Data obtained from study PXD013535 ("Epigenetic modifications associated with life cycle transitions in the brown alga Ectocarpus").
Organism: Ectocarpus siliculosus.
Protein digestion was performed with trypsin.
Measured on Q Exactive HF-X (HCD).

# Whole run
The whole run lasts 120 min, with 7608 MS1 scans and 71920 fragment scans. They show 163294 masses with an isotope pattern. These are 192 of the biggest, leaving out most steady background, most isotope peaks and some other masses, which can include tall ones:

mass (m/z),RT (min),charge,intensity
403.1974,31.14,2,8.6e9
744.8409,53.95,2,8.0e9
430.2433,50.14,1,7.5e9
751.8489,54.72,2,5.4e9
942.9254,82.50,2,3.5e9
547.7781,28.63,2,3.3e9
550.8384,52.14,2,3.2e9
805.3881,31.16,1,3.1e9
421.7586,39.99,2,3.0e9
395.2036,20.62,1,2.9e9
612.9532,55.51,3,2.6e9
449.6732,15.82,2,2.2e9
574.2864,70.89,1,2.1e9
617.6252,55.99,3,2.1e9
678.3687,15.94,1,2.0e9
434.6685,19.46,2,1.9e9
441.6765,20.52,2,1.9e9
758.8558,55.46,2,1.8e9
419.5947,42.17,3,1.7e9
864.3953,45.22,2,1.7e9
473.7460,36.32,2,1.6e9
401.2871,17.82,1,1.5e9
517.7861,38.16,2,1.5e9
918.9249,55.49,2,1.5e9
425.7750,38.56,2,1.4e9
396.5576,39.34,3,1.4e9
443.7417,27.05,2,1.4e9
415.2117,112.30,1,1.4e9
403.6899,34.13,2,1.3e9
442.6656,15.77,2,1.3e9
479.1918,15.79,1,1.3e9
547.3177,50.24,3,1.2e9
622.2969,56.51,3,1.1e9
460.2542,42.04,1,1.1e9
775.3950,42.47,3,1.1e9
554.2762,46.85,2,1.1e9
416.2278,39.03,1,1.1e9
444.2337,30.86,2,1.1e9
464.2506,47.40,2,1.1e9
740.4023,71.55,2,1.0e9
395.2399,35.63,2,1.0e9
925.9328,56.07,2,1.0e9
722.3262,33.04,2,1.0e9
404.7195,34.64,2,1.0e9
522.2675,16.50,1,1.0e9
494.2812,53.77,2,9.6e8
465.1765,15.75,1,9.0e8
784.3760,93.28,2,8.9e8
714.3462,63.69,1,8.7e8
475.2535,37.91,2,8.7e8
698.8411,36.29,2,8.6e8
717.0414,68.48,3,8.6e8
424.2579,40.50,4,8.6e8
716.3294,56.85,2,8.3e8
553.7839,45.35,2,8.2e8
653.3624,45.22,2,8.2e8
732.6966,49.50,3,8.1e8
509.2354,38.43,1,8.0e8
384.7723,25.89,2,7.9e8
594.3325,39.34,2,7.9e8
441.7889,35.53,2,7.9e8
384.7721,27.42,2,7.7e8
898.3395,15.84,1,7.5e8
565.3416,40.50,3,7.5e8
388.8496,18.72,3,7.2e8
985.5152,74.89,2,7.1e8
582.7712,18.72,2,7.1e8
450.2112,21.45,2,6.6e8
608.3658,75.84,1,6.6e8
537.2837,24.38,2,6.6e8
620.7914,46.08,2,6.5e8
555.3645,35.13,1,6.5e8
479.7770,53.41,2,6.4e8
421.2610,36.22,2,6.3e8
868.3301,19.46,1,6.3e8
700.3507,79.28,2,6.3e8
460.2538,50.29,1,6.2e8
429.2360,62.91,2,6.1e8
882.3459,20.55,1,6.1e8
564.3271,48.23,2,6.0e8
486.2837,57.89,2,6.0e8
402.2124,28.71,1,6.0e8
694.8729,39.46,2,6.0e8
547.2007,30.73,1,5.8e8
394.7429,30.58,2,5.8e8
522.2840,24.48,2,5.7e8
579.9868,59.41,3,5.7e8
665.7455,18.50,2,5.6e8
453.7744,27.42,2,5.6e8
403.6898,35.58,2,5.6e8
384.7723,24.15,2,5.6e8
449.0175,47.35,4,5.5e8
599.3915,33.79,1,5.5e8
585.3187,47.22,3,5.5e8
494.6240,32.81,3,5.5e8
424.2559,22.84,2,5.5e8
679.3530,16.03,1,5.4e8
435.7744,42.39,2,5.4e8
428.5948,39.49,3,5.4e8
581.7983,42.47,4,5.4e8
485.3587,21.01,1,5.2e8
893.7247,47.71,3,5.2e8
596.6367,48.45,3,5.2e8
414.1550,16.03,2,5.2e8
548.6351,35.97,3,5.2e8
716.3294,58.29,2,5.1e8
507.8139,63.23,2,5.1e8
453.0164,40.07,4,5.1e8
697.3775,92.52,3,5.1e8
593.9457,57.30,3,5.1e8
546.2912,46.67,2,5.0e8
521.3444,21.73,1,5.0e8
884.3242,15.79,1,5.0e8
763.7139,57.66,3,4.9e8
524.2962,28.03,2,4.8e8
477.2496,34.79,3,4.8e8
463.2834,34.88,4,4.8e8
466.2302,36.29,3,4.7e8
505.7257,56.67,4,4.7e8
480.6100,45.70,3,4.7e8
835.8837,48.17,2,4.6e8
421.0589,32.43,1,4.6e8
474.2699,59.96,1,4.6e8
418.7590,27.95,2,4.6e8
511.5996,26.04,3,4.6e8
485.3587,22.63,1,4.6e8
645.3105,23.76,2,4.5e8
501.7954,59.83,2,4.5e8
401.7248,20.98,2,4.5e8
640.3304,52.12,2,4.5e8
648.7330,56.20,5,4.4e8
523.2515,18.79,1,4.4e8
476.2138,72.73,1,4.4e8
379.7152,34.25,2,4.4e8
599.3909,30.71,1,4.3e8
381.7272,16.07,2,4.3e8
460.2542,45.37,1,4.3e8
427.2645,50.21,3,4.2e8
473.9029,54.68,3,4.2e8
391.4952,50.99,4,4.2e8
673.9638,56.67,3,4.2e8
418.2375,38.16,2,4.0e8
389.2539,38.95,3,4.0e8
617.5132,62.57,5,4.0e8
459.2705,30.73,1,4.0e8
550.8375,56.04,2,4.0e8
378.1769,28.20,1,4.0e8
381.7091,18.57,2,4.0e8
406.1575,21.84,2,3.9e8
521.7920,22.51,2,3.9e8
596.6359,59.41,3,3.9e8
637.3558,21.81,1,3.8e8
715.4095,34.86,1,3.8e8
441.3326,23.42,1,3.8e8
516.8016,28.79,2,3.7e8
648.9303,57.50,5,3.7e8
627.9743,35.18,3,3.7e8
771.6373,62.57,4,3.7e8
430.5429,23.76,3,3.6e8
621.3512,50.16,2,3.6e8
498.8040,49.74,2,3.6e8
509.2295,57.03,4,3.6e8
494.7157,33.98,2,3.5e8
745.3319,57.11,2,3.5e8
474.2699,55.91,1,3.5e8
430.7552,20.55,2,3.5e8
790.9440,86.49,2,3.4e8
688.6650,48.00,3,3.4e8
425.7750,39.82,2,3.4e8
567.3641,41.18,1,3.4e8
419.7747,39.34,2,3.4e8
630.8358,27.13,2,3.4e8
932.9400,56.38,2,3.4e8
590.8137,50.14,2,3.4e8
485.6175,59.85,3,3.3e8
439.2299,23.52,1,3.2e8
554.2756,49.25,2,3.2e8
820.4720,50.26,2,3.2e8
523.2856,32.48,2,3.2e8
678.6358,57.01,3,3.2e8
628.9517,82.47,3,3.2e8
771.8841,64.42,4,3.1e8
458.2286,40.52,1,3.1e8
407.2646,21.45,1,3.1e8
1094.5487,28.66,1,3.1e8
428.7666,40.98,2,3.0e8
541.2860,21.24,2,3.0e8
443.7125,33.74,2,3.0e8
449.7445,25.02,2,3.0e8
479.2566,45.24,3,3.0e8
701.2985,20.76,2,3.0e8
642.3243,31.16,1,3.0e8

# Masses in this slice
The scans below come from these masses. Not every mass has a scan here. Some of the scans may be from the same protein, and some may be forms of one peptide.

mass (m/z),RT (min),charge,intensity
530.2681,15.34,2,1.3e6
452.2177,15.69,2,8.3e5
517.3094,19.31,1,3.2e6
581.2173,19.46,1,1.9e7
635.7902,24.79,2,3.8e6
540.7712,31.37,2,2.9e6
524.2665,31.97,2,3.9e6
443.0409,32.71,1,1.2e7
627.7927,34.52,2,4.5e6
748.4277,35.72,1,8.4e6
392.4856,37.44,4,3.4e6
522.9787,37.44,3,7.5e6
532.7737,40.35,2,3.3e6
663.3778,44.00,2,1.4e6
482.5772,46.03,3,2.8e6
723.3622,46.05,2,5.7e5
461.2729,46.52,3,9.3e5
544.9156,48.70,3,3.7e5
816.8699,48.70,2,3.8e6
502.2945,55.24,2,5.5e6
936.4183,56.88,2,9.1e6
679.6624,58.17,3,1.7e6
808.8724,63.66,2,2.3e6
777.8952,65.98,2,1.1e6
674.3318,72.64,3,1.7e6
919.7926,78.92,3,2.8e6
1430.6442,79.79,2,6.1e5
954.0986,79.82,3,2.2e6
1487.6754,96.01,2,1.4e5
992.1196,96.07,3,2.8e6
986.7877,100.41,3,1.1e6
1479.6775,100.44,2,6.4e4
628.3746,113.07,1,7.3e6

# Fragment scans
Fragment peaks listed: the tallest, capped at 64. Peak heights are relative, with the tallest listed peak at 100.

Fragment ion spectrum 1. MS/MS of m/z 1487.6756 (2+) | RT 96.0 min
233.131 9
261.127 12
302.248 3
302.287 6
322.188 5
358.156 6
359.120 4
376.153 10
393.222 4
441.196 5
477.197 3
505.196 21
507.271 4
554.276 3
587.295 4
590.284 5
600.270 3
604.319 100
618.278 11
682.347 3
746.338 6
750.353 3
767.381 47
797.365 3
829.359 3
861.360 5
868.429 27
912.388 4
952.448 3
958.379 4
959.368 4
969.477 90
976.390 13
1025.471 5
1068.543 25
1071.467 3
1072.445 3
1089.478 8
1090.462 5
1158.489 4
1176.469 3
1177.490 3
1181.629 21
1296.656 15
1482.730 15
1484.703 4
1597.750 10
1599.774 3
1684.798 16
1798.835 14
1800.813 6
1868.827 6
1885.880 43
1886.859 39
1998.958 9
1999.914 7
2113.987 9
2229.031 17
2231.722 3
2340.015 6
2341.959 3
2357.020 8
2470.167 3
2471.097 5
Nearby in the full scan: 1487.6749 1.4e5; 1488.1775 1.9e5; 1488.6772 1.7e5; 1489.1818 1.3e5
ID: M(ox)LDELQDDISNSDWDLVTTYPNAFR (confidence 99%)
Source protein: Uncharacterized protein (Esi_0144_0067, D7FKJ3)
Peak annotations: {"a2": 233.131, "b2": 261.127, "y2": 322.188, "int. QDD": 359.120, "b3": 376.153, "y3": 393.222, "b4-CH4SO": 441.196, "a4": 477.197, "b4": 505.196, "y4": 507.271, "y5-NH3": 587.295, "a5": 590.284, "b5-H2O": 600.270, "y5": 604.319, "b5": 618.278, "b6": 746.338, "y6-NH3": 750.353, "y6": 767.381, "b7-CH4SO": 797.365, "b7": 861.360, "y7": 868.429, "b8-CH4SO": 912.388, "y8-NH3": 952.448, "b8-H2O": 958.379, "b8-NH3": 959.368, "y8": 969.477, "b8": 976.390, "b9-CH4SO": 1025.471, "y9": 1068.543, "b9-H2O": 1071.467, "b9-NH3": 1072.445, "b9": 1089.478, "b10-H2O": 1158.489, "y10": 1181.629, "y11": 1296.656, "y12": 1482.730, "y13": 1597.750, "y14": 1684.798, "y15": 1798.835, "y16-NH3": 1868.827, "y16": 1885.880, "y17": 1998.958, "y18": 2113.987, "y19": 2229.031, "y20-NH3": 2340.015, "y21": 2470.167}

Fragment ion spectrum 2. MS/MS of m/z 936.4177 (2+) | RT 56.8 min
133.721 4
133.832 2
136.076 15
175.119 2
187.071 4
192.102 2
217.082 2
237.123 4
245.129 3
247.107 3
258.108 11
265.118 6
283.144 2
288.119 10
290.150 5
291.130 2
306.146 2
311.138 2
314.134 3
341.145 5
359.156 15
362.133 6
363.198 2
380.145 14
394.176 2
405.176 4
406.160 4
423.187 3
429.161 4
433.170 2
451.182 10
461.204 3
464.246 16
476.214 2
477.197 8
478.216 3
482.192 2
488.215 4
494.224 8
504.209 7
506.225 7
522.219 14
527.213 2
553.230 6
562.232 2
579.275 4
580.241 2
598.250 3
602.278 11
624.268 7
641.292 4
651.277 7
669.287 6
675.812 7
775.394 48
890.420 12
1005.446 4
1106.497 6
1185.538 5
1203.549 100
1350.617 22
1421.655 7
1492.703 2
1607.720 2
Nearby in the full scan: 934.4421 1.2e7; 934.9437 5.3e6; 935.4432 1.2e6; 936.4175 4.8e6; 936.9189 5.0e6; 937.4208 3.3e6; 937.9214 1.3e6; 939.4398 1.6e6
ID: YTDAAFPTDDPVDTTSR (confidence 99%)
Source protein: Uncharacterized protein (Esi_0144_0067, D7FKJ3)
Peak annotations: {"immonium Y": 136.076, "y1": 175.119, "int. DA": 187.071, "int. TD": 217.082, "a2": 237.123, "int. FP": 245.129, "b2-H2O": 247.107, "int. DAA": 258.108, "b2": 265.118, "int. TDA": 288.119, "int. AAF": 290.150, "int. PTD": 314.134, "int. TDAA": 359.156, "b3-H2O": 362.133, "y3": 363.198, "b3": 380.145, "int. DAAF": 405.176, "a4": 423.187, "int. PTDD": 429.161, "b4-H2O": 433.170, "b4": 451.182, "int. FPTD": 461.204, "y4": 464.246, "y9-H2O 2+": 494.224, "b5-H2O": 504.209, "b5": 522.219, "y5": 579.275, "y11 2+": 602.278, "a6": 641.292, "b6-H2O": 651.277, "b6": 669.287, "y12 2+": 675.812, "y7": 775.394, "y8": 890.420, "y9": 1005.446, "y10": 1106.497, "y11-H2O": 1185.538, "y11": 1203.549, "y12": 1350.617, "y13": 1421.655, "y14": 1492.703, "y15": 1607.720}

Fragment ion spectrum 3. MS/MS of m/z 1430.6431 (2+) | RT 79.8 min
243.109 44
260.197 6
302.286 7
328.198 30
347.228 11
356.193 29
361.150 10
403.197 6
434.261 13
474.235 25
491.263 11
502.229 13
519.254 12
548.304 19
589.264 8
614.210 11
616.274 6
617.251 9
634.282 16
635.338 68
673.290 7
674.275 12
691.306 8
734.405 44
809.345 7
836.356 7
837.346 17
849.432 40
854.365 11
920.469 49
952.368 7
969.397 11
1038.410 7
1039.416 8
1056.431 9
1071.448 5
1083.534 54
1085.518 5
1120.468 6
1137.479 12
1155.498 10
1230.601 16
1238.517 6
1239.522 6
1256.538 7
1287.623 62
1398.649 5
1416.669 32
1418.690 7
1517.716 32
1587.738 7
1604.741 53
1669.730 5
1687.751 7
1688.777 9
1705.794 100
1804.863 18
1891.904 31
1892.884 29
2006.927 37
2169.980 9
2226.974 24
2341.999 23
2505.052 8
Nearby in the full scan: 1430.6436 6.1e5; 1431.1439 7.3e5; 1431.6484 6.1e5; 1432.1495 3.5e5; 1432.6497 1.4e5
ID: AGNLYDGYDSVTSTEGFYADVSNSSLK (confidence 99%)
Source protein: Uncharacterized protein (Esi_0144_0067, D7FKJ3)
Peak annotations: {"b3": 243.109, "y2": 260.197, "a4": 328.198, "y3": 347.228, "b4": 356.193, "y4": 434.261, "a5": 491.263, "b5-NH3": 502.229, "b5": 519.254, "y5": 548.304, "b6-H2O": 616.274, "b6-NH3": 617.251, "b6": 634.282, "y6": 635.338, "b7-H2O": 673.290, "b7-NH3": 674.275, "b7": 691.306, "y7": 734.405, "b8-H2O": 836.356, "b8-NH3": 837.346, "y8": 849.432, "b8": 854.365, "y9": 920.469, "b9-NH3": 952.368, "b9": 969.397, "b10-H2O": 1038.410, "b10-H2O iso1": 1039.416, "b10": 1056.431, "y10": 1083.534, "b11-H2O": 1137.479, "b11": 1155.498, "y11": 1230.601, "b12-NH3": 1239.522, "b12": 1256.538, "y12": 1287.623, "y13-H2O": 1398.649, "y13": 1416.669, "y14": 1517.716, "y15": 1604.741, "y16-NH3": 1688.777, "y16": 1705.794, "y17": 1804.863, "y18": 1891.904, "y19": 2006.927, "y20": 2169.980}

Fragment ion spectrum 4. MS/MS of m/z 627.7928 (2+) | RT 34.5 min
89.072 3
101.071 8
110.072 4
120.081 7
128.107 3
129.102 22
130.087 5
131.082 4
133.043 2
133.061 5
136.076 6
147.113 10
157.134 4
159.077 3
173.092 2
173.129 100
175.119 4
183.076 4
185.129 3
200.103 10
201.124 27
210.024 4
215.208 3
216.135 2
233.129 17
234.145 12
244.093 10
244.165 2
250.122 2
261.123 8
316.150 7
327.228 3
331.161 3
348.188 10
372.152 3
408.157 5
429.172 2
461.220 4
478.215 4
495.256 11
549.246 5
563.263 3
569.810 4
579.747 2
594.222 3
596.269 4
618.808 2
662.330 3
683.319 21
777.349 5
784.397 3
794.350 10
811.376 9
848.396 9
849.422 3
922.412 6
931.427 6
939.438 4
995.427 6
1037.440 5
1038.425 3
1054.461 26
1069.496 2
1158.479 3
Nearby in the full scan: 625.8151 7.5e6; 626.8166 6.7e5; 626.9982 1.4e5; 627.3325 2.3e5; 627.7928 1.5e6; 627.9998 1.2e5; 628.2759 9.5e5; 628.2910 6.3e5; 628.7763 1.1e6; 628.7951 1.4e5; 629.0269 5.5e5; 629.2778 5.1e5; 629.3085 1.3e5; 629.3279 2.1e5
ID: TVDQQGMFNSK (confidence 99%)
Source protein: Uncharacterized protein (Esi_0144_0067, D7FKJ3)
Peak annotations: {"immonium Q": 101.071, "immonium F": 120.081, "y1-H2O": 129.102, "y1-NH3": 130.087, "y1": 147.113, "a2": 173.129, "b2": 201.124, "y2-H2O": 216.135, "y2": 234.145, "int. DQ": 244.093, "b3": 316.150, "y3-NH3": 331.161, "y3": 348.188, "int. DQQ": 372.152, "int. DQQG": 429.172, "y8-H2O 2+": 461.220, "y4": 495.256, "y6": 683.319, "y7-NH3": 794.350, "y7": 811.376, "y8-NH3": 922.412, "y8": 939.438, "y9-NH3": 1037.440, "y9": 1054.461}

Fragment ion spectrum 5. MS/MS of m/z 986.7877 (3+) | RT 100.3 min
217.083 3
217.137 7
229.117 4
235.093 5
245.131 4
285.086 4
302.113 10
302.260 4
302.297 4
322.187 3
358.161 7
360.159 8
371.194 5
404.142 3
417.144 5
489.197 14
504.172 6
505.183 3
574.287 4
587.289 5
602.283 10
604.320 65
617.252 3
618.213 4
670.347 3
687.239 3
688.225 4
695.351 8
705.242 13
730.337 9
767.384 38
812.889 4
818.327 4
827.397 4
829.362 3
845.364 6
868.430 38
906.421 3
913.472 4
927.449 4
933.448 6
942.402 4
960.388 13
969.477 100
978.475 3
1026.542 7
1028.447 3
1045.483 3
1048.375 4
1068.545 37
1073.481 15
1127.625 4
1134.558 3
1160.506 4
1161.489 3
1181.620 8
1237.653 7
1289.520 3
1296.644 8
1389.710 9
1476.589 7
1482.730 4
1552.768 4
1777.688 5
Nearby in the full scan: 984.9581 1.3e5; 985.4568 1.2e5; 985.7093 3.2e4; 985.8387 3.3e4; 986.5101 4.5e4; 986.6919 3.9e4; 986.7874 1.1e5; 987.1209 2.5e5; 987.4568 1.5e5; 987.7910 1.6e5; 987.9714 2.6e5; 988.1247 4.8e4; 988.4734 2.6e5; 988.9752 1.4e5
Compared with scan 1, the neutral mass is about 16.00 Da lighter. The peaks in common include scan 1's y5, y6, y7, y8, y9, y10, y11 and y12. Moved by the same mass: that scan's b2 to 245.131, b3 to 360.159, b4 to 489.197, b5 to 602.283, b6 to 730.337.
ID: MLDELQDDISNSDWDLVTTYPNAFR (confidence 99%)
Source protein: Uncharacterized protein (Esi_0144_0067, D7FKJ3)
Peak annotations: {"a2": 217.137, "int. LD": 229.117, "b2": 245.131, "int. DW": 302.113, "y2": 322.187, "int. LDE": 358.161, "b3": 360.159, "int. ELQ": 371.194, "int. SNSD": 404.142, "b4": 489.197, "int. SDWD": 504.172, "a5": 574.287, "y5-NH3": 587.289, "b5": 602.283, "y5": 604.320, "b6": 730.337, "y6": 767.384, "b7": 845.364, "y7": 868.430, "b8-H2O": 942.402, "b8": 960.388, "y8": 969.477, "a9": 1045.483, "y9": 1068.545, "b9": 1073.481, "b10": 1160.506, "y10": 1181.620, "y11": 1296.644, "b13": 1476.589, "y12": 1482.730, "b15": 1777.688}

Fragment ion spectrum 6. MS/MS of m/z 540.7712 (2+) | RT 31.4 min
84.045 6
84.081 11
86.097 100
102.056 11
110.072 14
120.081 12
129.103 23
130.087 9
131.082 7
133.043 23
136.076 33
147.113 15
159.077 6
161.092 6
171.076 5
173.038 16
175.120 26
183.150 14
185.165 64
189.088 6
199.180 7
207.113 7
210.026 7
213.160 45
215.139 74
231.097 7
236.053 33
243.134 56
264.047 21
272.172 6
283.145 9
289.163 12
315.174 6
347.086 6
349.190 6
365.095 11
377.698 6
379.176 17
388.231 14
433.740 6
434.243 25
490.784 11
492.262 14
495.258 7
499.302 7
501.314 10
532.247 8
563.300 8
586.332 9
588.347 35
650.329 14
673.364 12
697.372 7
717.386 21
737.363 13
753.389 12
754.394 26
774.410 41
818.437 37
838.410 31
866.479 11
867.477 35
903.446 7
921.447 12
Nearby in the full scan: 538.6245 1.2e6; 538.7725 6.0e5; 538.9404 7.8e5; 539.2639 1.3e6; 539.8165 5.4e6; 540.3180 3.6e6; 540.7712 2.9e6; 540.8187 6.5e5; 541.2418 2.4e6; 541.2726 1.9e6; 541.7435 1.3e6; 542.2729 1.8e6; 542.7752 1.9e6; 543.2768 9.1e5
ID: LETSSALGM(ox)R (confidence 99%)
Source protein: Uncharacterized protein (Esi_0144_0067, D7FKJ3)
Peak annotations: {"immonium E-H2O": 84.045, "immonium L/I": 86.097, "immonium E": 102.056, "y1": 175.120, "a2": 215.139, "b2": 243.134, "y3": 379.176, "y4": 492.262, "y5-CH4SO": 499.302, "y5": 563.300, "y6-CH4SO": 586.332, "y6": 650.329, "y7-CH4SO": 673.364, "y7": 737.363, "y8-CH4SO": 774.410, "y8": 838.410}

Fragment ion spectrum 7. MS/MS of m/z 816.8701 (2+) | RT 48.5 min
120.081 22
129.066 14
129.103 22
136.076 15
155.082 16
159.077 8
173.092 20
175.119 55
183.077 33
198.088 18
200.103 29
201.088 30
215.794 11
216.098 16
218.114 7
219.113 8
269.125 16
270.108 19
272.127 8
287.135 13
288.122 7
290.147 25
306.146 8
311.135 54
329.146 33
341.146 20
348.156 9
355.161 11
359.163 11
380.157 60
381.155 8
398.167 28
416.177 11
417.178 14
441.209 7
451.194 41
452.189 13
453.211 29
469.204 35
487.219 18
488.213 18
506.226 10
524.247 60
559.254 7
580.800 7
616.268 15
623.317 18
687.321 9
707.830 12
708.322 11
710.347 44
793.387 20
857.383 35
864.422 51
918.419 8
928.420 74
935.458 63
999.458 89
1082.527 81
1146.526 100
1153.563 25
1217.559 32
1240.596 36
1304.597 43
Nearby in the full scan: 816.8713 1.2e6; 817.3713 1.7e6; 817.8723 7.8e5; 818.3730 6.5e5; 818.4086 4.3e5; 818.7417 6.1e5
ID: EAQSAFAAM(ox)SVAYDR (confidence 99%)
Source protein: Uncharacterized protein (Esi_0144_0067, D7FKJ3)
Peak annotations: {"immonium F": 120.081, "immonium Y": 136.076, "int. SA": 159.077, "a2": 173.092, "y1": 175.119, "b2-H2O": 183.077, "int. QS-H2O": 198.088, "int. AQ": 200.103, "b2": 201.088, "int. QS": 216.098, "int. AF": 219.113, "int. AQS-H2O": 269.125, "int. AQS": 287.135, "y2": 290.147, "int. SAF": 306.146, "b3-H2O": 311.135, "b3": 329.146, "b4-H2O": 398.167, "b4": 416.177, "y3": 453.211, "b5-H2O": 469.204, "b5": 487.219, "y4": 524.247, "b6-H2O": 616.268, "y5": 623.317, "y13-H2O 2+": 707.830, "y13-NH3 2+": 708.322, "y6": 710.347, "y7-CH4SO": 793.387, "y7": 857.383, "y8-CH4SO": 864.422, "y8": 928.420, "y9-CH4SO": 935.458, "y9": 999.458, "y10-CH4SO": 1082.527, "y10": 1146.526, "y11-CH4SO": 1153.563, "y11": 1217.559, "y12-CH4SO": 1240.596, "y12": 1304.597}

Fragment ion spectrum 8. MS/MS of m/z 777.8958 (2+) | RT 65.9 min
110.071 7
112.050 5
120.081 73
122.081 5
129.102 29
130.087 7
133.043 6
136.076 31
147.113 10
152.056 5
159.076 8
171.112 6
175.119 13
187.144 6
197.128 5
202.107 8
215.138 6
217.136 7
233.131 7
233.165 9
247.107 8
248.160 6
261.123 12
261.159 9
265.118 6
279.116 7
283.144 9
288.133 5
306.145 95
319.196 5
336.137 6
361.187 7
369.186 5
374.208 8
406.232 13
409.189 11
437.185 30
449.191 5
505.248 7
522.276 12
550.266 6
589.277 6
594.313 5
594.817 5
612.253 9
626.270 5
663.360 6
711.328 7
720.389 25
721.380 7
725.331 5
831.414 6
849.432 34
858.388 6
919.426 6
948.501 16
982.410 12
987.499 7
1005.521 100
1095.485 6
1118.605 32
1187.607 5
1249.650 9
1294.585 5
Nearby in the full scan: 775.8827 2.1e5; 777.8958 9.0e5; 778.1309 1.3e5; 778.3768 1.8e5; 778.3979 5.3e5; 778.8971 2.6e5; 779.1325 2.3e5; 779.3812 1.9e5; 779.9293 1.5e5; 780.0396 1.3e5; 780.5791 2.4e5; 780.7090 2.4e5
ID: TGFMIGVEGGSLSATK (confidence 99%)
Source protein: Uncharacterized protein (Esi_0144_0067, D7FKJ3)
Peak annotations: {"immonium F": 120.081, "y1-H2O": 129.102, "y1-NH3": 130.087, "y1": 147.113, "b2": 159.076, "int. IG": 171.112, "y2": 248.160, "int. FM": 279.116, "b3-H2O": 288.133, "b3": 306.145, "y3": 319.196, "int. GFM": 336.137, "y4": 406.232, "a4": 409.189, "b4": 437.185, "a5": 522.276, "b5": 550.266, "b6-H2O": 589.277, "y7": 663.360, "y8": 720.389, "y9-H2O": 831.414, "y9": 849.432, "y10": 948.501, "y11": 1005.521, "y12": 1118.605, "y13": 1249.650}

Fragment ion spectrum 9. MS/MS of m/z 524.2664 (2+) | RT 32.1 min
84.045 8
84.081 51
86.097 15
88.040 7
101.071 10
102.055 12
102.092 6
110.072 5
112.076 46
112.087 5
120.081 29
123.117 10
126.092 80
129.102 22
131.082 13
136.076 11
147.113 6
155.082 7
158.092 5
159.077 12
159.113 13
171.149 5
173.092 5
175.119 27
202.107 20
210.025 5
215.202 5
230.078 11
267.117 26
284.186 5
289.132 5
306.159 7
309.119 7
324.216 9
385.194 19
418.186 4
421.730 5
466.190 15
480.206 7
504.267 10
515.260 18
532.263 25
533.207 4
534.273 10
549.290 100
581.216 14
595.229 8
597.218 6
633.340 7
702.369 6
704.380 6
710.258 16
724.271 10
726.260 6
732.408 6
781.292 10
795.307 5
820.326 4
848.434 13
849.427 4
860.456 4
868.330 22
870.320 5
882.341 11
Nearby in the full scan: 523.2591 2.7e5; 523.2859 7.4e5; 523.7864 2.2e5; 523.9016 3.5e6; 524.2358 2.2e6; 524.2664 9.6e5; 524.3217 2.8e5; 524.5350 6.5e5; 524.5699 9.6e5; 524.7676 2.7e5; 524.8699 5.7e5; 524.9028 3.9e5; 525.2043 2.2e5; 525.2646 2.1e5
ID: QAGSAVEVMR (confidence 90%)
Source protein: Uncharacterized protein (Esi_0144_0067, D7FKJ3)
Peak annotations: {"immonium E-H2O": 84.045, "a1": 101.071, "immonium E": 102.055, "immonium R-NH3": 112.087, "y1-NH3": 158.092, "y1": 175.119, "y2-NH3": 289.132, "y2": 306.159, "p-H2O 2+": 515.260, "y4": 534.273, "y5": 633.340, "y6": 704.380, "y8": 848.434}

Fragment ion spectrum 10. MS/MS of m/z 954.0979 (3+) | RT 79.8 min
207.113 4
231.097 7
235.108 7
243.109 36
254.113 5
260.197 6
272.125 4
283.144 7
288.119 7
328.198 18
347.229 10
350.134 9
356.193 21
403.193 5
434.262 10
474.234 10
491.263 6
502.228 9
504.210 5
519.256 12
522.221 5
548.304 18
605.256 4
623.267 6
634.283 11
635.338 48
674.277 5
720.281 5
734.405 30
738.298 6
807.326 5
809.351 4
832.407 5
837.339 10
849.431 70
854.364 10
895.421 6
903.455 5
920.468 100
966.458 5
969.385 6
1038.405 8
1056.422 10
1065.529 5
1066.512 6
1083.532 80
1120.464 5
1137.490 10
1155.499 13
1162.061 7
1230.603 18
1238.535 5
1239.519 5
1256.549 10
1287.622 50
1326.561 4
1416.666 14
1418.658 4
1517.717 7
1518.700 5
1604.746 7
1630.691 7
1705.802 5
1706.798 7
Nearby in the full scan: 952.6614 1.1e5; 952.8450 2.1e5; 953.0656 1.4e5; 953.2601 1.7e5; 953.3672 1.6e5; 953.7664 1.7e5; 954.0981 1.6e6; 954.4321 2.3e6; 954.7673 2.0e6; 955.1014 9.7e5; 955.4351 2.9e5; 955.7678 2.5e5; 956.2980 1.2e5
The same neutral mass as scan 3, in a different charge state and at about the same time. The peaks in common include scan 3's y9, y10, y11, y12, y13, y14, y15 and y16.
ID: AGNLYDGYDSVTSTEGFYADVSNSSLK (confidence 99%)
Source protein: Uncharacterized protein (Esi_0144_0067, D7FKJ3)
Peak annotations: {"int. YA-CO": 207.113, "int. TE": 231.097, "int. YA": 235.108, "b3": 243.109, "y2": 260.197, "int. TEG": 288.119, "a4": 328.198, "y3": 347.229, "int. YAD": 350.134, "b4": 356.193, "y4": 434.262, "a5": 491.263, "b5-NH3": 502.228, "b5": 519.256, "y5": 548.304, "b6": 634.283, "y6": 635.338, "b7-NH3": 674.277, "y7": 734.405, "y8-NH3": 832.407, "b8-NH3": 837.339, "y8": 849.431, "b8": 854.364, "y9": 920.468, "b10": 1056.422, "y10-H2O": 1065.529, "y10-NH3": 1066.512, "y10": 1083.532, "b11-H2O": 1137.490, "b11": 1155.499, "y11": 1230.603, "b12-H2O": 1238.535, "b12-NH3": 1239.519, "b12": 1256.549, "y12": 1287.622, "b13-NH3": 1326.561, "y13": 1416.666, "y14": 1517.717, "y15": 1604.746, "b16": 1630.691, "y16": 1705.802, "y16 iso1": 1706.798}

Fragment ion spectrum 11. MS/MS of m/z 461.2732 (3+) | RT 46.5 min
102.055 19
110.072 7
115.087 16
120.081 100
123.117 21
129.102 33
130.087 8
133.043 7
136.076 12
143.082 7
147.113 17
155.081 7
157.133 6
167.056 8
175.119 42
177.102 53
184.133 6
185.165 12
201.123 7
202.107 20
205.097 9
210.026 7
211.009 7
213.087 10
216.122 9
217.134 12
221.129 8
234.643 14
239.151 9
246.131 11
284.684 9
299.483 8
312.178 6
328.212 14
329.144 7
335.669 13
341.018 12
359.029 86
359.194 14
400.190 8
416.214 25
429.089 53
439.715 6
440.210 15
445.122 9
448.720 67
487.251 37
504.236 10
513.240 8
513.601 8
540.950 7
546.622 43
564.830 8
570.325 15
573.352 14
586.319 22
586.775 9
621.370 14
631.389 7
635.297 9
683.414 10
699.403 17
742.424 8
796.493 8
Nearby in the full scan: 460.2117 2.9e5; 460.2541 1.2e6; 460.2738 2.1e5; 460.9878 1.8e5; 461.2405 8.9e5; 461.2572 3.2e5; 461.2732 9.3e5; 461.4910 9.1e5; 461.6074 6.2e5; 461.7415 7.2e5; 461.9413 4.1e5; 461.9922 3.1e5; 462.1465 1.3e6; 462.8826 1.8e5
ID: IKDNVLLVAGPDK (confidence 99%)
Source protein: Uncharacterized protein (Esi_0144_0067, D7FKJ3)
Peak annotations: {"y1-H2O": 129.102, "y1-NH3": 130.087, "y1": 147.113, "y3": 359.194, "y4": 416.214, "y5": 487.251, "b5": 570.325, "y6": 586.319, "b6": 683.414, "y7": 699.403, "b7": 796.493}

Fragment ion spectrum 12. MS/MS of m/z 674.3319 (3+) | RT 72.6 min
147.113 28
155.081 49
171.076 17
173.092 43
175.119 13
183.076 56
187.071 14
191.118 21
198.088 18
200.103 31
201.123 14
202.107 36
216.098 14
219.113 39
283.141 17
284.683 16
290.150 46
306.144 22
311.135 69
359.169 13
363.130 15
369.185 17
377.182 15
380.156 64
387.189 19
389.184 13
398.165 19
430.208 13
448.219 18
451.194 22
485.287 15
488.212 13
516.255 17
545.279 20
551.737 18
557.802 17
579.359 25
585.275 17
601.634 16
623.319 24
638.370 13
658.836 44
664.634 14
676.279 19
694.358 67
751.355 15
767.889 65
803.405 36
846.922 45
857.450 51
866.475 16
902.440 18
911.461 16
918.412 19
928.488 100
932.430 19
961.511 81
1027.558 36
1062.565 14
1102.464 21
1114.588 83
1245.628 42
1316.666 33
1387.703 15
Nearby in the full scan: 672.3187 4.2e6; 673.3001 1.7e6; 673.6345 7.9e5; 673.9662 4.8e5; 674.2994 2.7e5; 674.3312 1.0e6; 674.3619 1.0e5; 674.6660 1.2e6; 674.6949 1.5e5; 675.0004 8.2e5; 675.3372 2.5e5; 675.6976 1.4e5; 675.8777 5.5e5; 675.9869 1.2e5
Relative to scan 7, the neutral mass is about 388.25 Da heavier. Moved by the same mass: that scan's y7 to 1245.628 (y10 here), y8 to 1316.666 (y11 here), y9 to 1387.703 (y12 here).
ID: EAQSAFAAMSVAYDRYLK (confidence 99%)
Source protein: Uncharacterized protein (Esi_0144_0067, D7FKJ3)
Peak annotations: {"y1": 147.113, "a2": 173.092, "b2-H2O": 183.076, "int. AF-CO": 191.118, "int. QS-H2O": 198.088, "int. AQ": 200.103, "int. QS": 216.098, "int. AF": 219.113, "int. AFA": 290.150, "int. SAF": 306.144, "b3-H2O": 311.135, "int. SAFA": 377.182, "int. AMSV": 389.184, "b4-H2O": 398.165, "y9 2+": 557.802, "y4": 579.359, "y10 2+": 623.319, "y11 2+": 658.836, "y12 2+": 694.358, "y13 2+": 767.889, "y14 2+": 803.405, "y15 2+": 846.922, "y6": 857.450, "y16-NH3 2+": 902.440, "y7-NH3": 911.461, "y7": 928.488, "y8": 1027.558, "y9": 1114.588, "y10": 1245.628, "y11": 1316.666, "y12": 1387.703}

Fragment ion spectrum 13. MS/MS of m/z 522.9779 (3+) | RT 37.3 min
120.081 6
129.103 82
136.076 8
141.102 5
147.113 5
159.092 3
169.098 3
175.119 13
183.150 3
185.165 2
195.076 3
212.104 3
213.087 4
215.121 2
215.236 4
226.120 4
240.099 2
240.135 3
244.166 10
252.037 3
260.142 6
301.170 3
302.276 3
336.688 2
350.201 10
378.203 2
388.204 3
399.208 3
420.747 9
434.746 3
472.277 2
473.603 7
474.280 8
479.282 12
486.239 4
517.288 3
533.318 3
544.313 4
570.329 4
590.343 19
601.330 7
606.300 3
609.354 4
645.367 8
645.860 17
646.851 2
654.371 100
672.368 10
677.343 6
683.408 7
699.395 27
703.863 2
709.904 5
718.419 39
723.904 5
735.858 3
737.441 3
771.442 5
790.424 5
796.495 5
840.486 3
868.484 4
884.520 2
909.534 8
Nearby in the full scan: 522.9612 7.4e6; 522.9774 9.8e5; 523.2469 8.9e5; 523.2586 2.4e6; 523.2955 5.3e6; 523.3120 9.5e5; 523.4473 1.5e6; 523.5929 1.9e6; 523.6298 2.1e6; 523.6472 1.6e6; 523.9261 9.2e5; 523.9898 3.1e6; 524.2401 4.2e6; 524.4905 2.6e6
Compared with scan 11, the neutral mass is about 185.11 Da heavier. The peaks in common include scan 11's b5, b6, b7 and y1. Shifted by that mass: scan 11's y3 to 544.313 (y5 here), y4 to 601.330 (y6 here), y5 to 672.368 (y7 here), y6 to 771.442 (y8 here), y7 to 884.520 (y9 here).
ID: IKDNVLLVAGPDKGK (confidence 99%)
Source protein: Uncharacterized protein (Esi_0144_0067, D7FKJ3)
Peak annotations: {"y1-H2O": 129.103, "y1": 147.113, "int. AGP": 226.120, "y6 2+": 301.170, "y7 2+": 336.688, "y5": 544.313, "b5": 570.329, "y6": 601.330, "b12-H2O 2+": 609.354, "y13-H2O 2+": 654.371, "y7": 672.368, "b6": 683.408, "y14-H2O 2+": 718.419, "y8": 771.442, "b7": 796.495, "y9": 884.520}

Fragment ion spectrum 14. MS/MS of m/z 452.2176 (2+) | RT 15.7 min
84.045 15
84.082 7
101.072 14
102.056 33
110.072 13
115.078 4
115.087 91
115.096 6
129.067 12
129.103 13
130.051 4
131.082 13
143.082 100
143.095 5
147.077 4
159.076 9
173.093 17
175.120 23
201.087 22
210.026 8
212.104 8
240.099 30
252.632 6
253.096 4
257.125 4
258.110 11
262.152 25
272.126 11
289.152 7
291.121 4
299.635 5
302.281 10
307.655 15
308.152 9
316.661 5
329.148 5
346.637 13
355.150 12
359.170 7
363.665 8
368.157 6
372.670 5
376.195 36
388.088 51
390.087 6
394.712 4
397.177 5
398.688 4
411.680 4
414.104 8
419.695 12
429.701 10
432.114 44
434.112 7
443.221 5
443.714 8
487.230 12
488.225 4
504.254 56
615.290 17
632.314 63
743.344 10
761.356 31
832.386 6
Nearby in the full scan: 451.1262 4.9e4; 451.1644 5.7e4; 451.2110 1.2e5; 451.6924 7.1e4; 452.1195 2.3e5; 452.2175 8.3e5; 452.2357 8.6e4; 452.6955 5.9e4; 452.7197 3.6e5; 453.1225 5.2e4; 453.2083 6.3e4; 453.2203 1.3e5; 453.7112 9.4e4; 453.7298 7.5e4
ID: AAEQQNSR (confidence 99%)
Source protein: Uncharacterized protein (Esi_0144_0067, D7FKJ3)
Peak annotations: {"immonium E-H2O": 84.045, "immonium Q": 101.072, "immonium E": 102.056, "a2": 115.087, "b2": 143.082, "int. AE-CO": 173.093, "y1": 175.120, "int. AE": 201.087, "int. EQ-H2O": 240.099, "y4 2+": 252.632, "int. QQ": 257.125, "int. EQ": 258.110, "y2": 262.152, "b3": 272.126, "y5-H2O 2+": 307.655, "y5 2+": 316.661, "int. AEQ": 329.148, "y3-NH3": 359.170, "y6-NH3 2+": 372.670, "y3": 376.195, "y4-NH3": 487.230, "y4": 504.254, "y5-NH3": 615.290, "y5": 632.314, "y6-H2O": 743.344, "y6": 761.356}

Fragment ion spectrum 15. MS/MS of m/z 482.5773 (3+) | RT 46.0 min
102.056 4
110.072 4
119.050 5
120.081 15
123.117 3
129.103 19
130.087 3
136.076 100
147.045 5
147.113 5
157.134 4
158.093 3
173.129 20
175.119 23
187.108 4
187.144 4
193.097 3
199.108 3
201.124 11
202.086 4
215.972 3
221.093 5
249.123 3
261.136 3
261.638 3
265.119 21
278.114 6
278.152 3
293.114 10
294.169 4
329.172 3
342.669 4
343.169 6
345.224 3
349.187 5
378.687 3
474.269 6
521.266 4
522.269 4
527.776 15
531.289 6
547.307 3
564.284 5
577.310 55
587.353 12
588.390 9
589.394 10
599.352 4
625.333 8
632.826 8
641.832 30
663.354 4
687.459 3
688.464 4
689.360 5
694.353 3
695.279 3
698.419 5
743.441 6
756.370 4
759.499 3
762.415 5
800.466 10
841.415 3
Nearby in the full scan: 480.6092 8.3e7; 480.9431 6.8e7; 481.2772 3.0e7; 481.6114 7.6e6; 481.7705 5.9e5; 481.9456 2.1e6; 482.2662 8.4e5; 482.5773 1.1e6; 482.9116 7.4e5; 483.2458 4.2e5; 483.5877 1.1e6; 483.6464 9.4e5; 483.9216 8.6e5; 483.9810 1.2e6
ID: YEVGRFYGAVER (confidence 99%)
Source protein: Uncharacterized protein (Esi_0144_0067, D7FKJ3)
Peak annotations: {"immonium E": 102.056, "immonium F": 120.081, "immonium Y": 136.076, "y1-NH3": 158.093, "y1": 175.119, "int. YG-CO": 193.097, "int. YG": 221.093, "a2": 265.119, "b2": 293.114, "y4": 474.269, "y9 2+": 527.776, "y5": 531.289, "y10 2+": 577.310, "y11-H2O 2+": 632.826, "y11 2+": 641.832, "y6": 694.353, "y7": 841.415}

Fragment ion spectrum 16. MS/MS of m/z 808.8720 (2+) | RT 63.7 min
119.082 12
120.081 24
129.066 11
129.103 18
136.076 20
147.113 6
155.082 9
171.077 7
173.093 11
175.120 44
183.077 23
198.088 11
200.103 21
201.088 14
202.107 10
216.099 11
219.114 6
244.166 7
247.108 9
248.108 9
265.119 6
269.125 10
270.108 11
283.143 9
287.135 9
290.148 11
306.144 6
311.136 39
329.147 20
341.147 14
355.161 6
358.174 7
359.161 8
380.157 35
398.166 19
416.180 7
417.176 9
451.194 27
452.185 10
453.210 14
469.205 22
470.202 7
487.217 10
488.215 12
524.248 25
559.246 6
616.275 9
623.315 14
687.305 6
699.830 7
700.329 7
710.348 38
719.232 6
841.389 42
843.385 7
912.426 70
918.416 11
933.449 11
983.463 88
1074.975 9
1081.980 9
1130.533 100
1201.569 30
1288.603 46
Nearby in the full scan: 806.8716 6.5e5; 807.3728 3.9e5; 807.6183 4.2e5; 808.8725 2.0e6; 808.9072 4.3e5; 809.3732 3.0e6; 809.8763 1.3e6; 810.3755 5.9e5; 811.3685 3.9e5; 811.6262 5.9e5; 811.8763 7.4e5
Compared with scan 7, this peptide measures about 16.00 Da lighter. The peaks in common include scan 7's b4, b5, y1, y2, y3, y4, y5 and y6. Moved by the same mass: scan 7's y7 to 841.389, y8 to 912.426, y9 to 983.463, y10 to 1130.533, y11 to 1201.569.
ID: EAQSAFAAMSVAYDR (confidence 99%)
Source protein: Uncharacterized protein (Esi_0144_0067, D7FKJ3)
Peak annotations: {"immonium F": 120.081, "immonium Y": 136.076, "a2": 173.093, "y1": 175.120, "b2-H2O": 183.077, "int. QS-H2O": 198.088, "int. AQ": 200.103, "b2": 201.088, "int. QS": 216.099, "int. AF": 219.114, "int. AQS-H2O": 269.125, "int. AQS": 287.135, "y2": 290.148, "int. SAF": 306.144, "b3-H2O": 311.136, "b3": 329.147, "int. AQSA": 358.174, "b4-H2O": 398.166, "b4": 416.180, "y3": 453.210, "b5-H2O": 469.205, "b5": 487.217, "y4": 524.248, "b6-H2O": 616.275, "y5": 623.315, "b7-H2O": 687.305, "y13-H2O 2+": 699.830, "y13-H2O 2+ iso1": 700.329, "y6": 710.348, "y7": 841.389, "y8": 912.426, "y9": 983.463, "y10": 1130.533, "y11": 1201.569, "y12": 1288.603}

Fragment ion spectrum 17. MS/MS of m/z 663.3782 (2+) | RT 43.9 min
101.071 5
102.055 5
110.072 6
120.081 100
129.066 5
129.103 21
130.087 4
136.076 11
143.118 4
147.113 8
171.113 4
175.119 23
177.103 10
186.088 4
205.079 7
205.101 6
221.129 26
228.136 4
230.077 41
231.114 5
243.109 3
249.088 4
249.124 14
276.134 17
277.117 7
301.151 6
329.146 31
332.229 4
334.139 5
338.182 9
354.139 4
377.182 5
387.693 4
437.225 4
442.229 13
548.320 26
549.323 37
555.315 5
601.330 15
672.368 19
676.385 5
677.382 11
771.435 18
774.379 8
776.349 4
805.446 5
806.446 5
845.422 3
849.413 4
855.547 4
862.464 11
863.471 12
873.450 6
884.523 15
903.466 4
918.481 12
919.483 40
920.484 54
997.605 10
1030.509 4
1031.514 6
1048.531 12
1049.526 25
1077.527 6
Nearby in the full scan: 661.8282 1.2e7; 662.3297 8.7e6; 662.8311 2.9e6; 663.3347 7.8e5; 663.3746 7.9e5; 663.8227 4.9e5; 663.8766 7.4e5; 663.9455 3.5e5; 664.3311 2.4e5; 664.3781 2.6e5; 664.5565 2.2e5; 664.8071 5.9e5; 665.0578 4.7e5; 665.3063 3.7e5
Compared with scan 13, this peptide measures about 241.17 Da lighter. The peaks in common include scan 13's y1, y6, y7, y8 and y9. Moved by the same mass: scan 13's b6 to 442.229 (b4 here), b7 to 555.315 (b5 here).
ID: DNVLLVAGPDKGK (confidence 99%)
Source protein: Uncharacterized protein (Esi_0144_0067, D7FKJ3)
Peak annotations: {"y1-H2O": 129.103, "y1-NH3": 130.087, "y1": 147.113, "int. VAG": 228.136, "b2": 230.077, "a3": 301.151, "b3": 329.146, "y3": 332.229, "b4": 442.229, "b5": 555.315, "y6": 601.330, "y7": 672.368, "y8": 771.435, "b9-NH3": 862.464, "b9-NH3 iso1": 863.471, "y9": 884.523, "y10": 997.605}

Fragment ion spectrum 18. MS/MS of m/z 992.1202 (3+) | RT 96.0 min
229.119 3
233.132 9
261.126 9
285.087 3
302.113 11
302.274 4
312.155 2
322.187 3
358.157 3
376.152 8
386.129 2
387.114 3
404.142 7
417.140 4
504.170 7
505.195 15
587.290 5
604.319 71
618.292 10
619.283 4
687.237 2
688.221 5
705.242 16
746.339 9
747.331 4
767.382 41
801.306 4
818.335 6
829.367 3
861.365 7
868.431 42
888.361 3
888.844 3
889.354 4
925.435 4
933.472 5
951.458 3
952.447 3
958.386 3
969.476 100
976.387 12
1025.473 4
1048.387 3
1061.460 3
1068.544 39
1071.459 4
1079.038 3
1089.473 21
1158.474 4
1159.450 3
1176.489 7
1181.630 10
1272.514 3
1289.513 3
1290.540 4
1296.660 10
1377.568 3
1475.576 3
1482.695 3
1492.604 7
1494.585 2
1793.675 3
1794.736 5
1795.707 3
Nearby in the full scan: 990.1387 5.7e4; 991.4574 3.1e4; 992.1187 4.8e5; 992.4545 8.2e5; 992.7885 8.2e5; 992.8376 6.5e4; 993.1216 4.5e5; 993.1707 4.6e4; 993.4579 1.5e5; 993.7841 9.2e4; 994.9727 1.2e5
The same neutral mass as scan 1, in a different charge state and at about the same time. The peaks in common include scan 1's y2, y5, y6, y7, y8, y9, y10 and y11.
ID: M(ox)LDELQDDISNSDWDLVTTYPNAFR (confidence 99%)
Source protein: Uncharacterized protein (Esi_0144_0067, D7FKJ3)
Peak annotations: {"int. LD": 229.119, "a2": 233.132, "b2": 261.126, "int. DW": 302.113, "b3-CH4SO": 312.155, "y2": 322.187, "int. LDE": 358.157, "b3": 376.152, "int. SNSD": 404.142, "int. DWD": 417.140, "int. SDWD": 504.170, "b4": 505.195, "y5-NH3": 587.290, "y5": 604.319, "b6": 746.339, "y6": 767.382, "b7": 861.365, "y7": 868.431, "y8-H2O": 951.458, "y8-NH3": 952.447, "b8-H2O": 958.386, "y8": 969.476, "b8": 976.387, "b9-CH4SO": 1025.473, "y9": 1068.544, "b9-H2O": 1071.459, "b9": 1089.473, "y10": 1181.630, "b11": 1290.540, "y11": 1296.660, "b12": 1377.568, "b13-NH3": 1475.576, "b13": 1492.604}

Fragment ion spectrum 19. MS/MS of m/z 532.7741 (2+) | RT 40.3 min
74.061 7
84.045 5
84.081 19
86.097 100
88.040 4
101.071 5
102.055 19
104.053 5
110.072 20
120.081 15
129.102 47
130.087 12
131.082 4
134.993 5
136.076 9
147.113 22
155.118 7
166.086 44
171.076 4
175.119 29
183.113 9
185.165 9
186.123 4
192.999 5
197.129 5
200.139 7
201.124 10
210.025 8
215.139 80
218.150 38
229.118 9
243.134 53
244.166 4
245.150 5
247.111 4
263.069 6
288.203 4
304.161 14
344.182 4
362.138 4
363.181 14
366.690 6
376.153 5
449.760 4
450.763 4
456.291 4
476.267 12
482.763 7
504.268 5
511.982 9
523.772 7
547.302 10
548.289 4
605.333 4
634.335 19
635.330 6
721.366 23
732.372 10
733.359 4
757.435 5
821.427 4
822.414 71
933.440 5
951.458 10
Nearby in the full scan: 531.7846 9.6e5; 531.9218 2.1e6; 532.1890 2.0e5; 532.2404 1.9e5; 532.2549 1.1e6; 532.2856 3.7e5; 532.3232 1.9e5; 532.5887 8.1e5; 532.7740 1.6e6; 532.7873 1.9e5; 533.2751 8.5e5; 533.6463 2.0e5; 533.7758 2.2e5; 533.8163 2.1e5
Relative to scan 6, the neutral mass is about 15.99 Da lighter. The peaks in common include that scan's b2 and y1. Moved by the same mass: that scan's y3 to 363.181, y4 to 476.267, y5 to 547.302, y6 to 634.335, y7 to 721.366.
ID: LETSSALGMR (confidence 99%)
Source protein: Uncharacterized protein (Esi_0144_0067, D7FKJ3)
Peak annotations: {"immonium T": 74.061, "immonium E-H2O": 84.045, "immonium L/I": 86.097, "immonium E": 102.055, "immonium M": 104.053, "y1": 175.119, "a2": 215.139, "b2": 243.134, "b3": 344.182, "y3": 363.181, "y4": 476.267, "p-H2O 2+": 523.772, "y5": 547.302, "y6": 634.335, "y7": 721.366, "y8": 822.414, "y9-H2O": 933.440, "y9": 951.458}

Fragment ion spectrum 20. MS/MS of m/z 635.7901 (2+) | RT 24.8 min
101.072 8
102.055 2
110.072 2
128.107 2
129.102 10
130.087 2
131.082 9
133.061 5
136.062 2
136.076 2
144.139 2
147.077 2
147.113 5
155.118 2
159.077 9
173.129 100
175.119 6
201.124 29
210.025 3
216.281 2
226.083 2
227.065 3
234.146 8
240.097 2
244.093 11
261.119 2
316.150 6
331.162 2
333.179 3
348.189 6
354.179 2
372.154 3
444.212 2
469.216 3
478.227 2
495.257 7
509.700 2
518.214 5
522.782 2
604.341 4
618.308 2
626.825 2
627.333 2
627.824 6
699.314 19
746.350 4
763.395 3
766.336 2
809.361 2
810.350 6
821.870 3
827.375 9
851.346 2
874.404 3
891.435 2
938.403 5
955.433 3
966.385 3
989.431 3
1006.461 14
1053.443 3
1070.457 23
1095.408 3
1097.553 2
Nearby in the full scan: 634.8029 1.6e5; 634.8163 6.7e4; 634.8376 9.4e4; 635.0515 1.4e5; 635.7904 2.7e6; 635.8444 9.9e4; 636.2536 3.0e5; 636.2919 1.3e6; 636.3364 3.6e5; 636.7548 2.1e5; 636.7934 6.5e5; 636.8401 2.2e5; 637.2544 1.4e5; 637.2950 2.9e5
Against scan 4, the neutral mass is about 15.99 Da heavier. Recurring here: scan 4's b2, b3, y1, y2, y3 and y4. Moved by the same mass: scan 4's y6 to 699.314, y7 to 827.375, y8 to 955.433, y9 to 1070.457.
ID: TVDQQGM(ox)FNSK (confidence 99%)
Source protein: Uncharacterized protein (Esi_0144_0067, D7FKJ3)
Peak annotations: {"immonium Q": 101.072, "y1-H2O": 129.102, "y1-NH3": 130.087, "y1": 147.113, "a2": 173.129, "b2": 201.124, "y2": 234.146, "int. DQ": 244.093, "b3": 316.150, "y3-NH3": 331.162, "y3": 348.189, "int. DQQ": 372.154, "b4": 444.212, "y8-H2O 2+": 469.216, "y8 2+": 478.227, "y4": 495.257, "y6": 699.314, "y7-H2O": 809.361, "y7-NH3": 810.350, "y7": 827.375, "y8-CH4SO": 891.435, "y8-NH3": 938.403, "y8": 955.433, "y9-CH4SO": 1006.461, "y9-NH3": 1053.443, "y9": 1070.457}

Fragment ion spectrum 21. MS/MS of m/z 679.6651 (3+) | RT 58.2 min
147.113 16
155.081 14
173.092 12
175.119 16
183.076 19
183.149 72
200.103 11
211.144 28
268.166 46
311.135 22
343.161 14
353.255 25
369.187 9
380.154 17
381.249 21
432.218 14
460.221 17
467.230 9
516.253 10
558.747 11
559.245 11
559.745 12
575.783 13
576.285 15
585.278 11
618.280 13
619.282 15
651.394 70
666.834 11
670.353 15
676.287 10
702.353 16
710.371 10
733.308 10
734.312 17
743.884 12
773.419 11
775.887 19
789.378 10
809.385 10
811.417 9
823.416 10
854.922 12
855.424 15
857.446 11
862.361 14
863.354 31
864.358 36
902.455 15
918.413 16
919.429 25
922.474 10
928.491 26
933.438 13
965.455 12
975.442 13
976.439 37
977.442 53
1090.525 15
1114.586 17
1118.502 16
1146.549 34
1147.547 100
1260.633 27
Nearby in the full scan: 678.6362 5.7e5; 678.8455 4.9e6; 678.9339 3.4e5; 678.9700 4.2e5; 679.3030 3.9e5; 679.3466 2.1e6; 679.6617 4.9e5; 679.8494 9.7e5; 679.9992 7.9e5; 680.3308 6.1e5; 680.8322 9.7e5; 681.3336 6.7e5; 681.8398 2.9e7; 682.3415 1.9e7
Against scan 12, this peptide measures about 16.00 Da heavier. Recurring here: scan 12's y1, y6, y7 and y9. Moved by the same mass, divided by the ion's charge: scan 12's y11 2+ to 666.834, y12 2+ to 702.353, y13 2+ to 775.887, y15 2+ to 854.922.
ID: EAQSAFAAM(ox)SVAYDRYLK (confidence 90%)
Source protein: Uncharacterized protein (Esi_0144_0067, D7FKJ3)
Peak annotations: {"y1": 147.113, "a2": 173.092, "b2-H2O": 183.076, "b3-H2O": 311.135, "y11 2+": 666.834, "y12-CH4SO 2+": 670.353, "y12 2+": 702.353, "y13-CH4SO 2+": 743.884, "y13 2+": 775.887, "y15 2+": 854.922, "y15 2+ iso1": 855.424, "y6": 857.446, "y7": 928.491, "y9": 1114.586}

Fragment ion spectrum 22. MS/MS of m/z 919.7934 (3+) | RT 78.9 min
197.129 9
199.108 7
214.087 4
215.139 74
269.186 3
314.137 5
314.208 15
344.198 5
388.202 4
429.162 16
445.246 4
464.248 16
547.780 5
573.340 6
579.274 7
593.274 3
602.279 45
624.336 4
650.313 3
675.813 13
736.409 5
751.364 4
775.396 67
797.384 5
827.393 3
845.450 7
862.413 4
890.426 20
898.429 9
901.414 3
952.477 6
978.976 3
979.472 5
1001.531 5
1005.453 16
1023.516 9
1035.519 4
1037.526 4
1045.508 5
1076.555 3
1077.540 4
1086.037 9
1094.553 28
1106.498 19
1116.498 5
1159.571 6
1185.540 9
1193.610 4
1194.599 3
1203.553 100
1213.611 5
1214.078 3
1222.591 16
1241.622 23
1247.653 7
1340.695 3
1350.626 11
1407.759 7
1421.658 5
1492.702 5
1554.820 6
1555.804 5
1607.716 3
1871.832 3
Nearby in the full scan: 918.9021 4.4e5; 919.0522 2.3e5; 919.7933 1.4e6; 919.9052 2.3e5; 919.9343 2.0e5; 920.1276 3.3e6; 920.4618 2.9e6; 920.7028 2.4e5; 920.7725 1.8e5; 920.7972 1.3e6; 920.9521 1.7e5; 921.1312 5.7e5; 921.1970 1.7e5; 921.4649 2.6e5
Relative to scan 2, the neutral mass is about 885.54 Da heavier. The peaks in common include that scan's y10, y11, y11 2+, y12, y12 2+, y13, y14 and y15. Shifted by that mass: that scan's b5 to 1407.759 (b13 here), b6 to 1554.820 (b14 here).
ID: TLVPVFTKYTDAAFPTDDPVDTTSR (confidence 99%)
Source protein: Uncharacterized protein (Esi_0144_0067, D7FKJ3)
Peak annotations: {"b2-H2O": 197.129, "int. PT": 199.108, "b2": 215.139, "int. PTD": 314.137, "b3": 314.208, "int. PVF": 344.198, "y7 2+": 388.202, "int. PTDD": 429.162, "int. PVFT": 445.246, "y4": 464.248, "int. PVFTK": 573.340, "y5": 579.274, "y11-H2O 2+": 593.274, "y11 2+": 602.279, "b11-H2O 2+": 624.336, "y12 2+": 675.813, "int. PVFTKY": 736.409, "y7": 775.396, "y8": 890.426, "y9": 1005.453, "y10": 1106.498, "y11-H2O": 1185.540, "y11": 1203.553, "y22-NH3 2+": 1214.078, "y22 2+": 1222.591, "y12": 1350.626, "b13": 1407.759, "y13": 1421.658, "y14": 1492.702, "b14": 1554.820, "y15": 1607.716, "y17": 1871.832}

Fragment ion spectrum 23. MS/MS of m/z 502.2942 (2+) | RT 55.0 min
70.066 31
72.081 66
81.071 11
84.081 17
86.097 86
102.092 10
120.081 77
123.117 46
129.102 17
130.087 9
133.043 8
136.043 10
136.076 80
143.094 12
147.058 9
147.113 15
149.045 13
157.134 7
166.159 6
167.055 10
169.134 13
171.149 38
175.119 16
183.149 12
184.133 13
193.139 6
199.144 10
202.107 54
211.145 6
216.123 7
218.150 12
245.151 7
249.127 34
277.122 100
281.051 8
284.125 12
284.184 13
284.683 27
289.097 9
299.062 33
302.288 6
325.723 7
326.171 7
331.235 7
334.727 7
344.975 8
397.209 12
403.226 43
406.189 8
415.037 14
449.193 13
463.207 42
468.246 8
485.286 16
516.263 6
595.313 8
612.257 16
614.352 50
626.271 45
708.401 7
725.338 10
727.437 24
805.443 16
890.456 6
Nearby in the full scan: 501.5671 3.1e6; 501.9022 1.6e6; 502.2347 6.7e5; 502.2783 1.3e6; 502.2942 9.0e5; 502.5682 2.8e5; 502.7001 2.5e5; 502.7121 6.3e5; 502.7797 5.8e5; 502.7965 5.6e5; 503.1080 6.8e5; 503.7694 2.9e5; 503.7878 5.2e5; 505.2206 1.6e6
ID: VVPLDYVAK (confidence 99%)
Source protein: Uncharacterized protein (Esi_0144_0067, D7FKJ3)
Peak annotations: {"immonium P": 70.066, "immonium V": 72.081, "immonium K-NH3": 84.081, "immonium L/I": 86.097, "y1-H2O": 129.102, "y1-NH3": 130.087, "immonium Y": 136.076, "y1": 147.113, "a2": 171.149, "b2": 199.144, "y2": 218.150, "int. PLD": 326.171, "y7 2+": 403.226, "y5": 595.313, "y7": 805.443}

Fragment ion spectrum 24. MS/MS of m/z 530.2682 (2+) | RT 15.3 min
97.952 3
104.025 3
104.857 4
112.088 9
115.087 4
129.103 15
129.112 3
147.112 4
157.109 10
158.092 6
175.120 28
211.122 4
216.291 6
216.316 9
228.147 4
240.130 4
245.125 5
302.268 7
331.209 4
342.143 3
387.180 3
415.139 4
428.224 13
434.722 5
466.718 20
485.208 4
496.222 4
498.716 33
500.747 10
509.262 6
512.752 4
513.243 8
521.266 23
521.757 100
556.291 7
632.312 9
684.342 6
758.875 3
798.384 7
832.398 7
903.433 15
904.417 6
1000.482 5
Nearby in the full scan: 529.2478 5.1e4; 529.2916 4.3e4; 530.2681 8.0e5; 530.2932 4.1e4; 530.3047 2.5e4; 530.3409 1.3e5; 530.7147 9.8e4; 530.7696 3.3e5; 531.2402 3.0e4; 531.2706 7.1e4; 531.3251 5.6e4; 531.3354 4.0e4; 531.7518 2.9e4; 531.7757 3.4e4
Compared with scan 14, this peptide measures about 156.10 Da heavier. Recurring here: scan 14's y1 and y5. Shifted by that mass: scan 14's b3 to 428.224 (b4 here).
ID: RAAEQQNSR (confidence 99%)
Source protein: Uncharacterized protein (Esi_0144_0067, D7FKJ3)
Peak annotations: {"immonium R-NH3": 112.088, "a1": 129.112, "y1-H2O": 157.109, "y1-NH3": 158.092, "y1": 175.120, "b2-NH3": 211.122, "b2": 228.147, "y2-NH3": 245.125, "b4": 428.224, "p-H2O 2+": 521.266, "p-NH3 2+": 521.757, "b5": 556.291, "y5": 632.312, "b6": 684.342, "b7": 798.384, "y7": 832.398, "y8": 903.433}

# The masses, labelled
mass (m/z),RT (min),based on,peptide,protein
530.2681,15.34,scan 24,RAAEQQNSR,Uncharacterized protein (D7FKJ3)
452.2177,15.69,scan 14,AAEQQNSR,Uncharacterized protein (D7FKJ3)
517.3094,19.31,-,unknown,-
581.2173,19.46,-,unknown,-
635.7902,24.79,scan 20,TVDQQGM(ox)FNSK,Uncharacterized protein (D7FKJ3)
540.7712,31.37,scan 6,LETSSALGM(ox)R,Uncharacterized protein (D7FKJ3)
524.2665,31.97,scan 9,QAGSAVEVMR,Uncharacterized protein (D7FKJ3)
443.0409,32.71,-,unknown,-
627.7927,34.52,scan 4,TVDQQGMFNSK,Uncharacterized protein (D7FKJ3)
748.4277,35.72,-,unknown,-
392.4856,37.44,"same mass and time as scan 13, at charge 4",IKDNVLLVAGPDKGK,Uncharacterized protein (D7FKJ3)
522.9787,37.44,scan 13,IKDNVLLVAGPDKGK,Uncharacterized protein (D7FKJ3)
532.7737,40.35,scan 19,LETSSALGMR,Uncharacterized protein (D7FKJ3)
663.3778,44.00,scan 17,DNVLLVAGPDKGK,Uncharacterized protein (D7FKJ3)
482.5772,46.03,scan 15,YEVGRFYGAVER,Uncharacterized protein (D7FKJ3)
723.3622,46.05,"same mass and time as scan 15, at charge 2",YEVGRFYGAVER,Uncharacterized protein (D7FKJ3)
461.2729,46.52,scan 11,IKDNVLLVAGPDK,Uncharacterized protein (D7FKJ3)
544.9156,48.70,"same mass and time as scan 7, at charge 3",EAQSAFAAM(ox)SVAYDR,Uncharacterized protein (D7FKJ3)
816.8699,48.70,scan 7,EAQSAFAAM(ox)SVAYDR,Uncharacterized protein (D7FKJ3)
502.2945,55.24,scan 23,VVPLDYVAK,Uncharacterized protein (D7FKJ3)
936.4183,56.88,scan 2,YTDAAFPTDDPVDTTSR,Uncharacterized protein (D7FKJ3)
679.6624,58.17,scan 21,EAQSAFAAM(ox)SVAYDRYLK,Uncharacterized protein (D7FKJ3)
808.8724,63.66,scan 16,EAQSAFAAMSVAYDR,Uncharacterized protein (D7FKJ3)
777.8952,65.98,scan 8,TGFMIGVEGGSLSATK,Uncharacterized protein (D7FKJ3)
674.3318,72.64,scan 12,EAQSAFAAMSVAYDRYLK,Uncharacterized protein (D7FKJ3)
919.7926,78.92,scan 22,TLVPVFTKYTDAAFPTDDPVDTTSR,Uncharacterized protein (D7FKJ3)
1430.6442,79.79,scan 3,AGNLYDGYDSVTSTEGFYADVSNSSLK,Uncharacterized protein (D7FKJ3)
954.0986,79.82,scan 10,AGNLYDGYDSVTSTEGFYADVSNSSLK,Uncharacterized protein (D7FKJ3)
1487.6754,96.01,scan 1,M(ox)LDELQDDISNSDWDLVTTYPNAFR,Uncharacterized protein (D7FKJ3)
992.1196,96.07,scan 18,M(ox)LDELQDDISNSDWDLVTTYPNAFR,Uncharacterized protein (D7FKJ3)
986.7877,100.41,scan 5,MLDELQDDISNSDWDLVTTYPNAFR,Uncharacterized protein (D7FKJ3)
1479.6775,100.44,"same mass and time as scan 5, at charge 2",MLDELQDDISNSDWDLVTTYPNAFR,Uncharacterized protein (D7FKJ3)
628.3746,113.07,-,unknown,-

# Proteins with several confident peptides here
- Scans 1, 2, 3, 4, 5, 6, 7, 8, 9, 10, 11, 12, 13, 14, 15, 16, 17, 18, 19, 20, 21, 22, 23 and 24: 17 peptides of Uncharacterized protein (Esi_0144_0067, D7FKJ3). These scans cover residues 118-127, 140-189, 194-205, 208-261, 272-302, 307-316 and 320-339 of its 348 residues.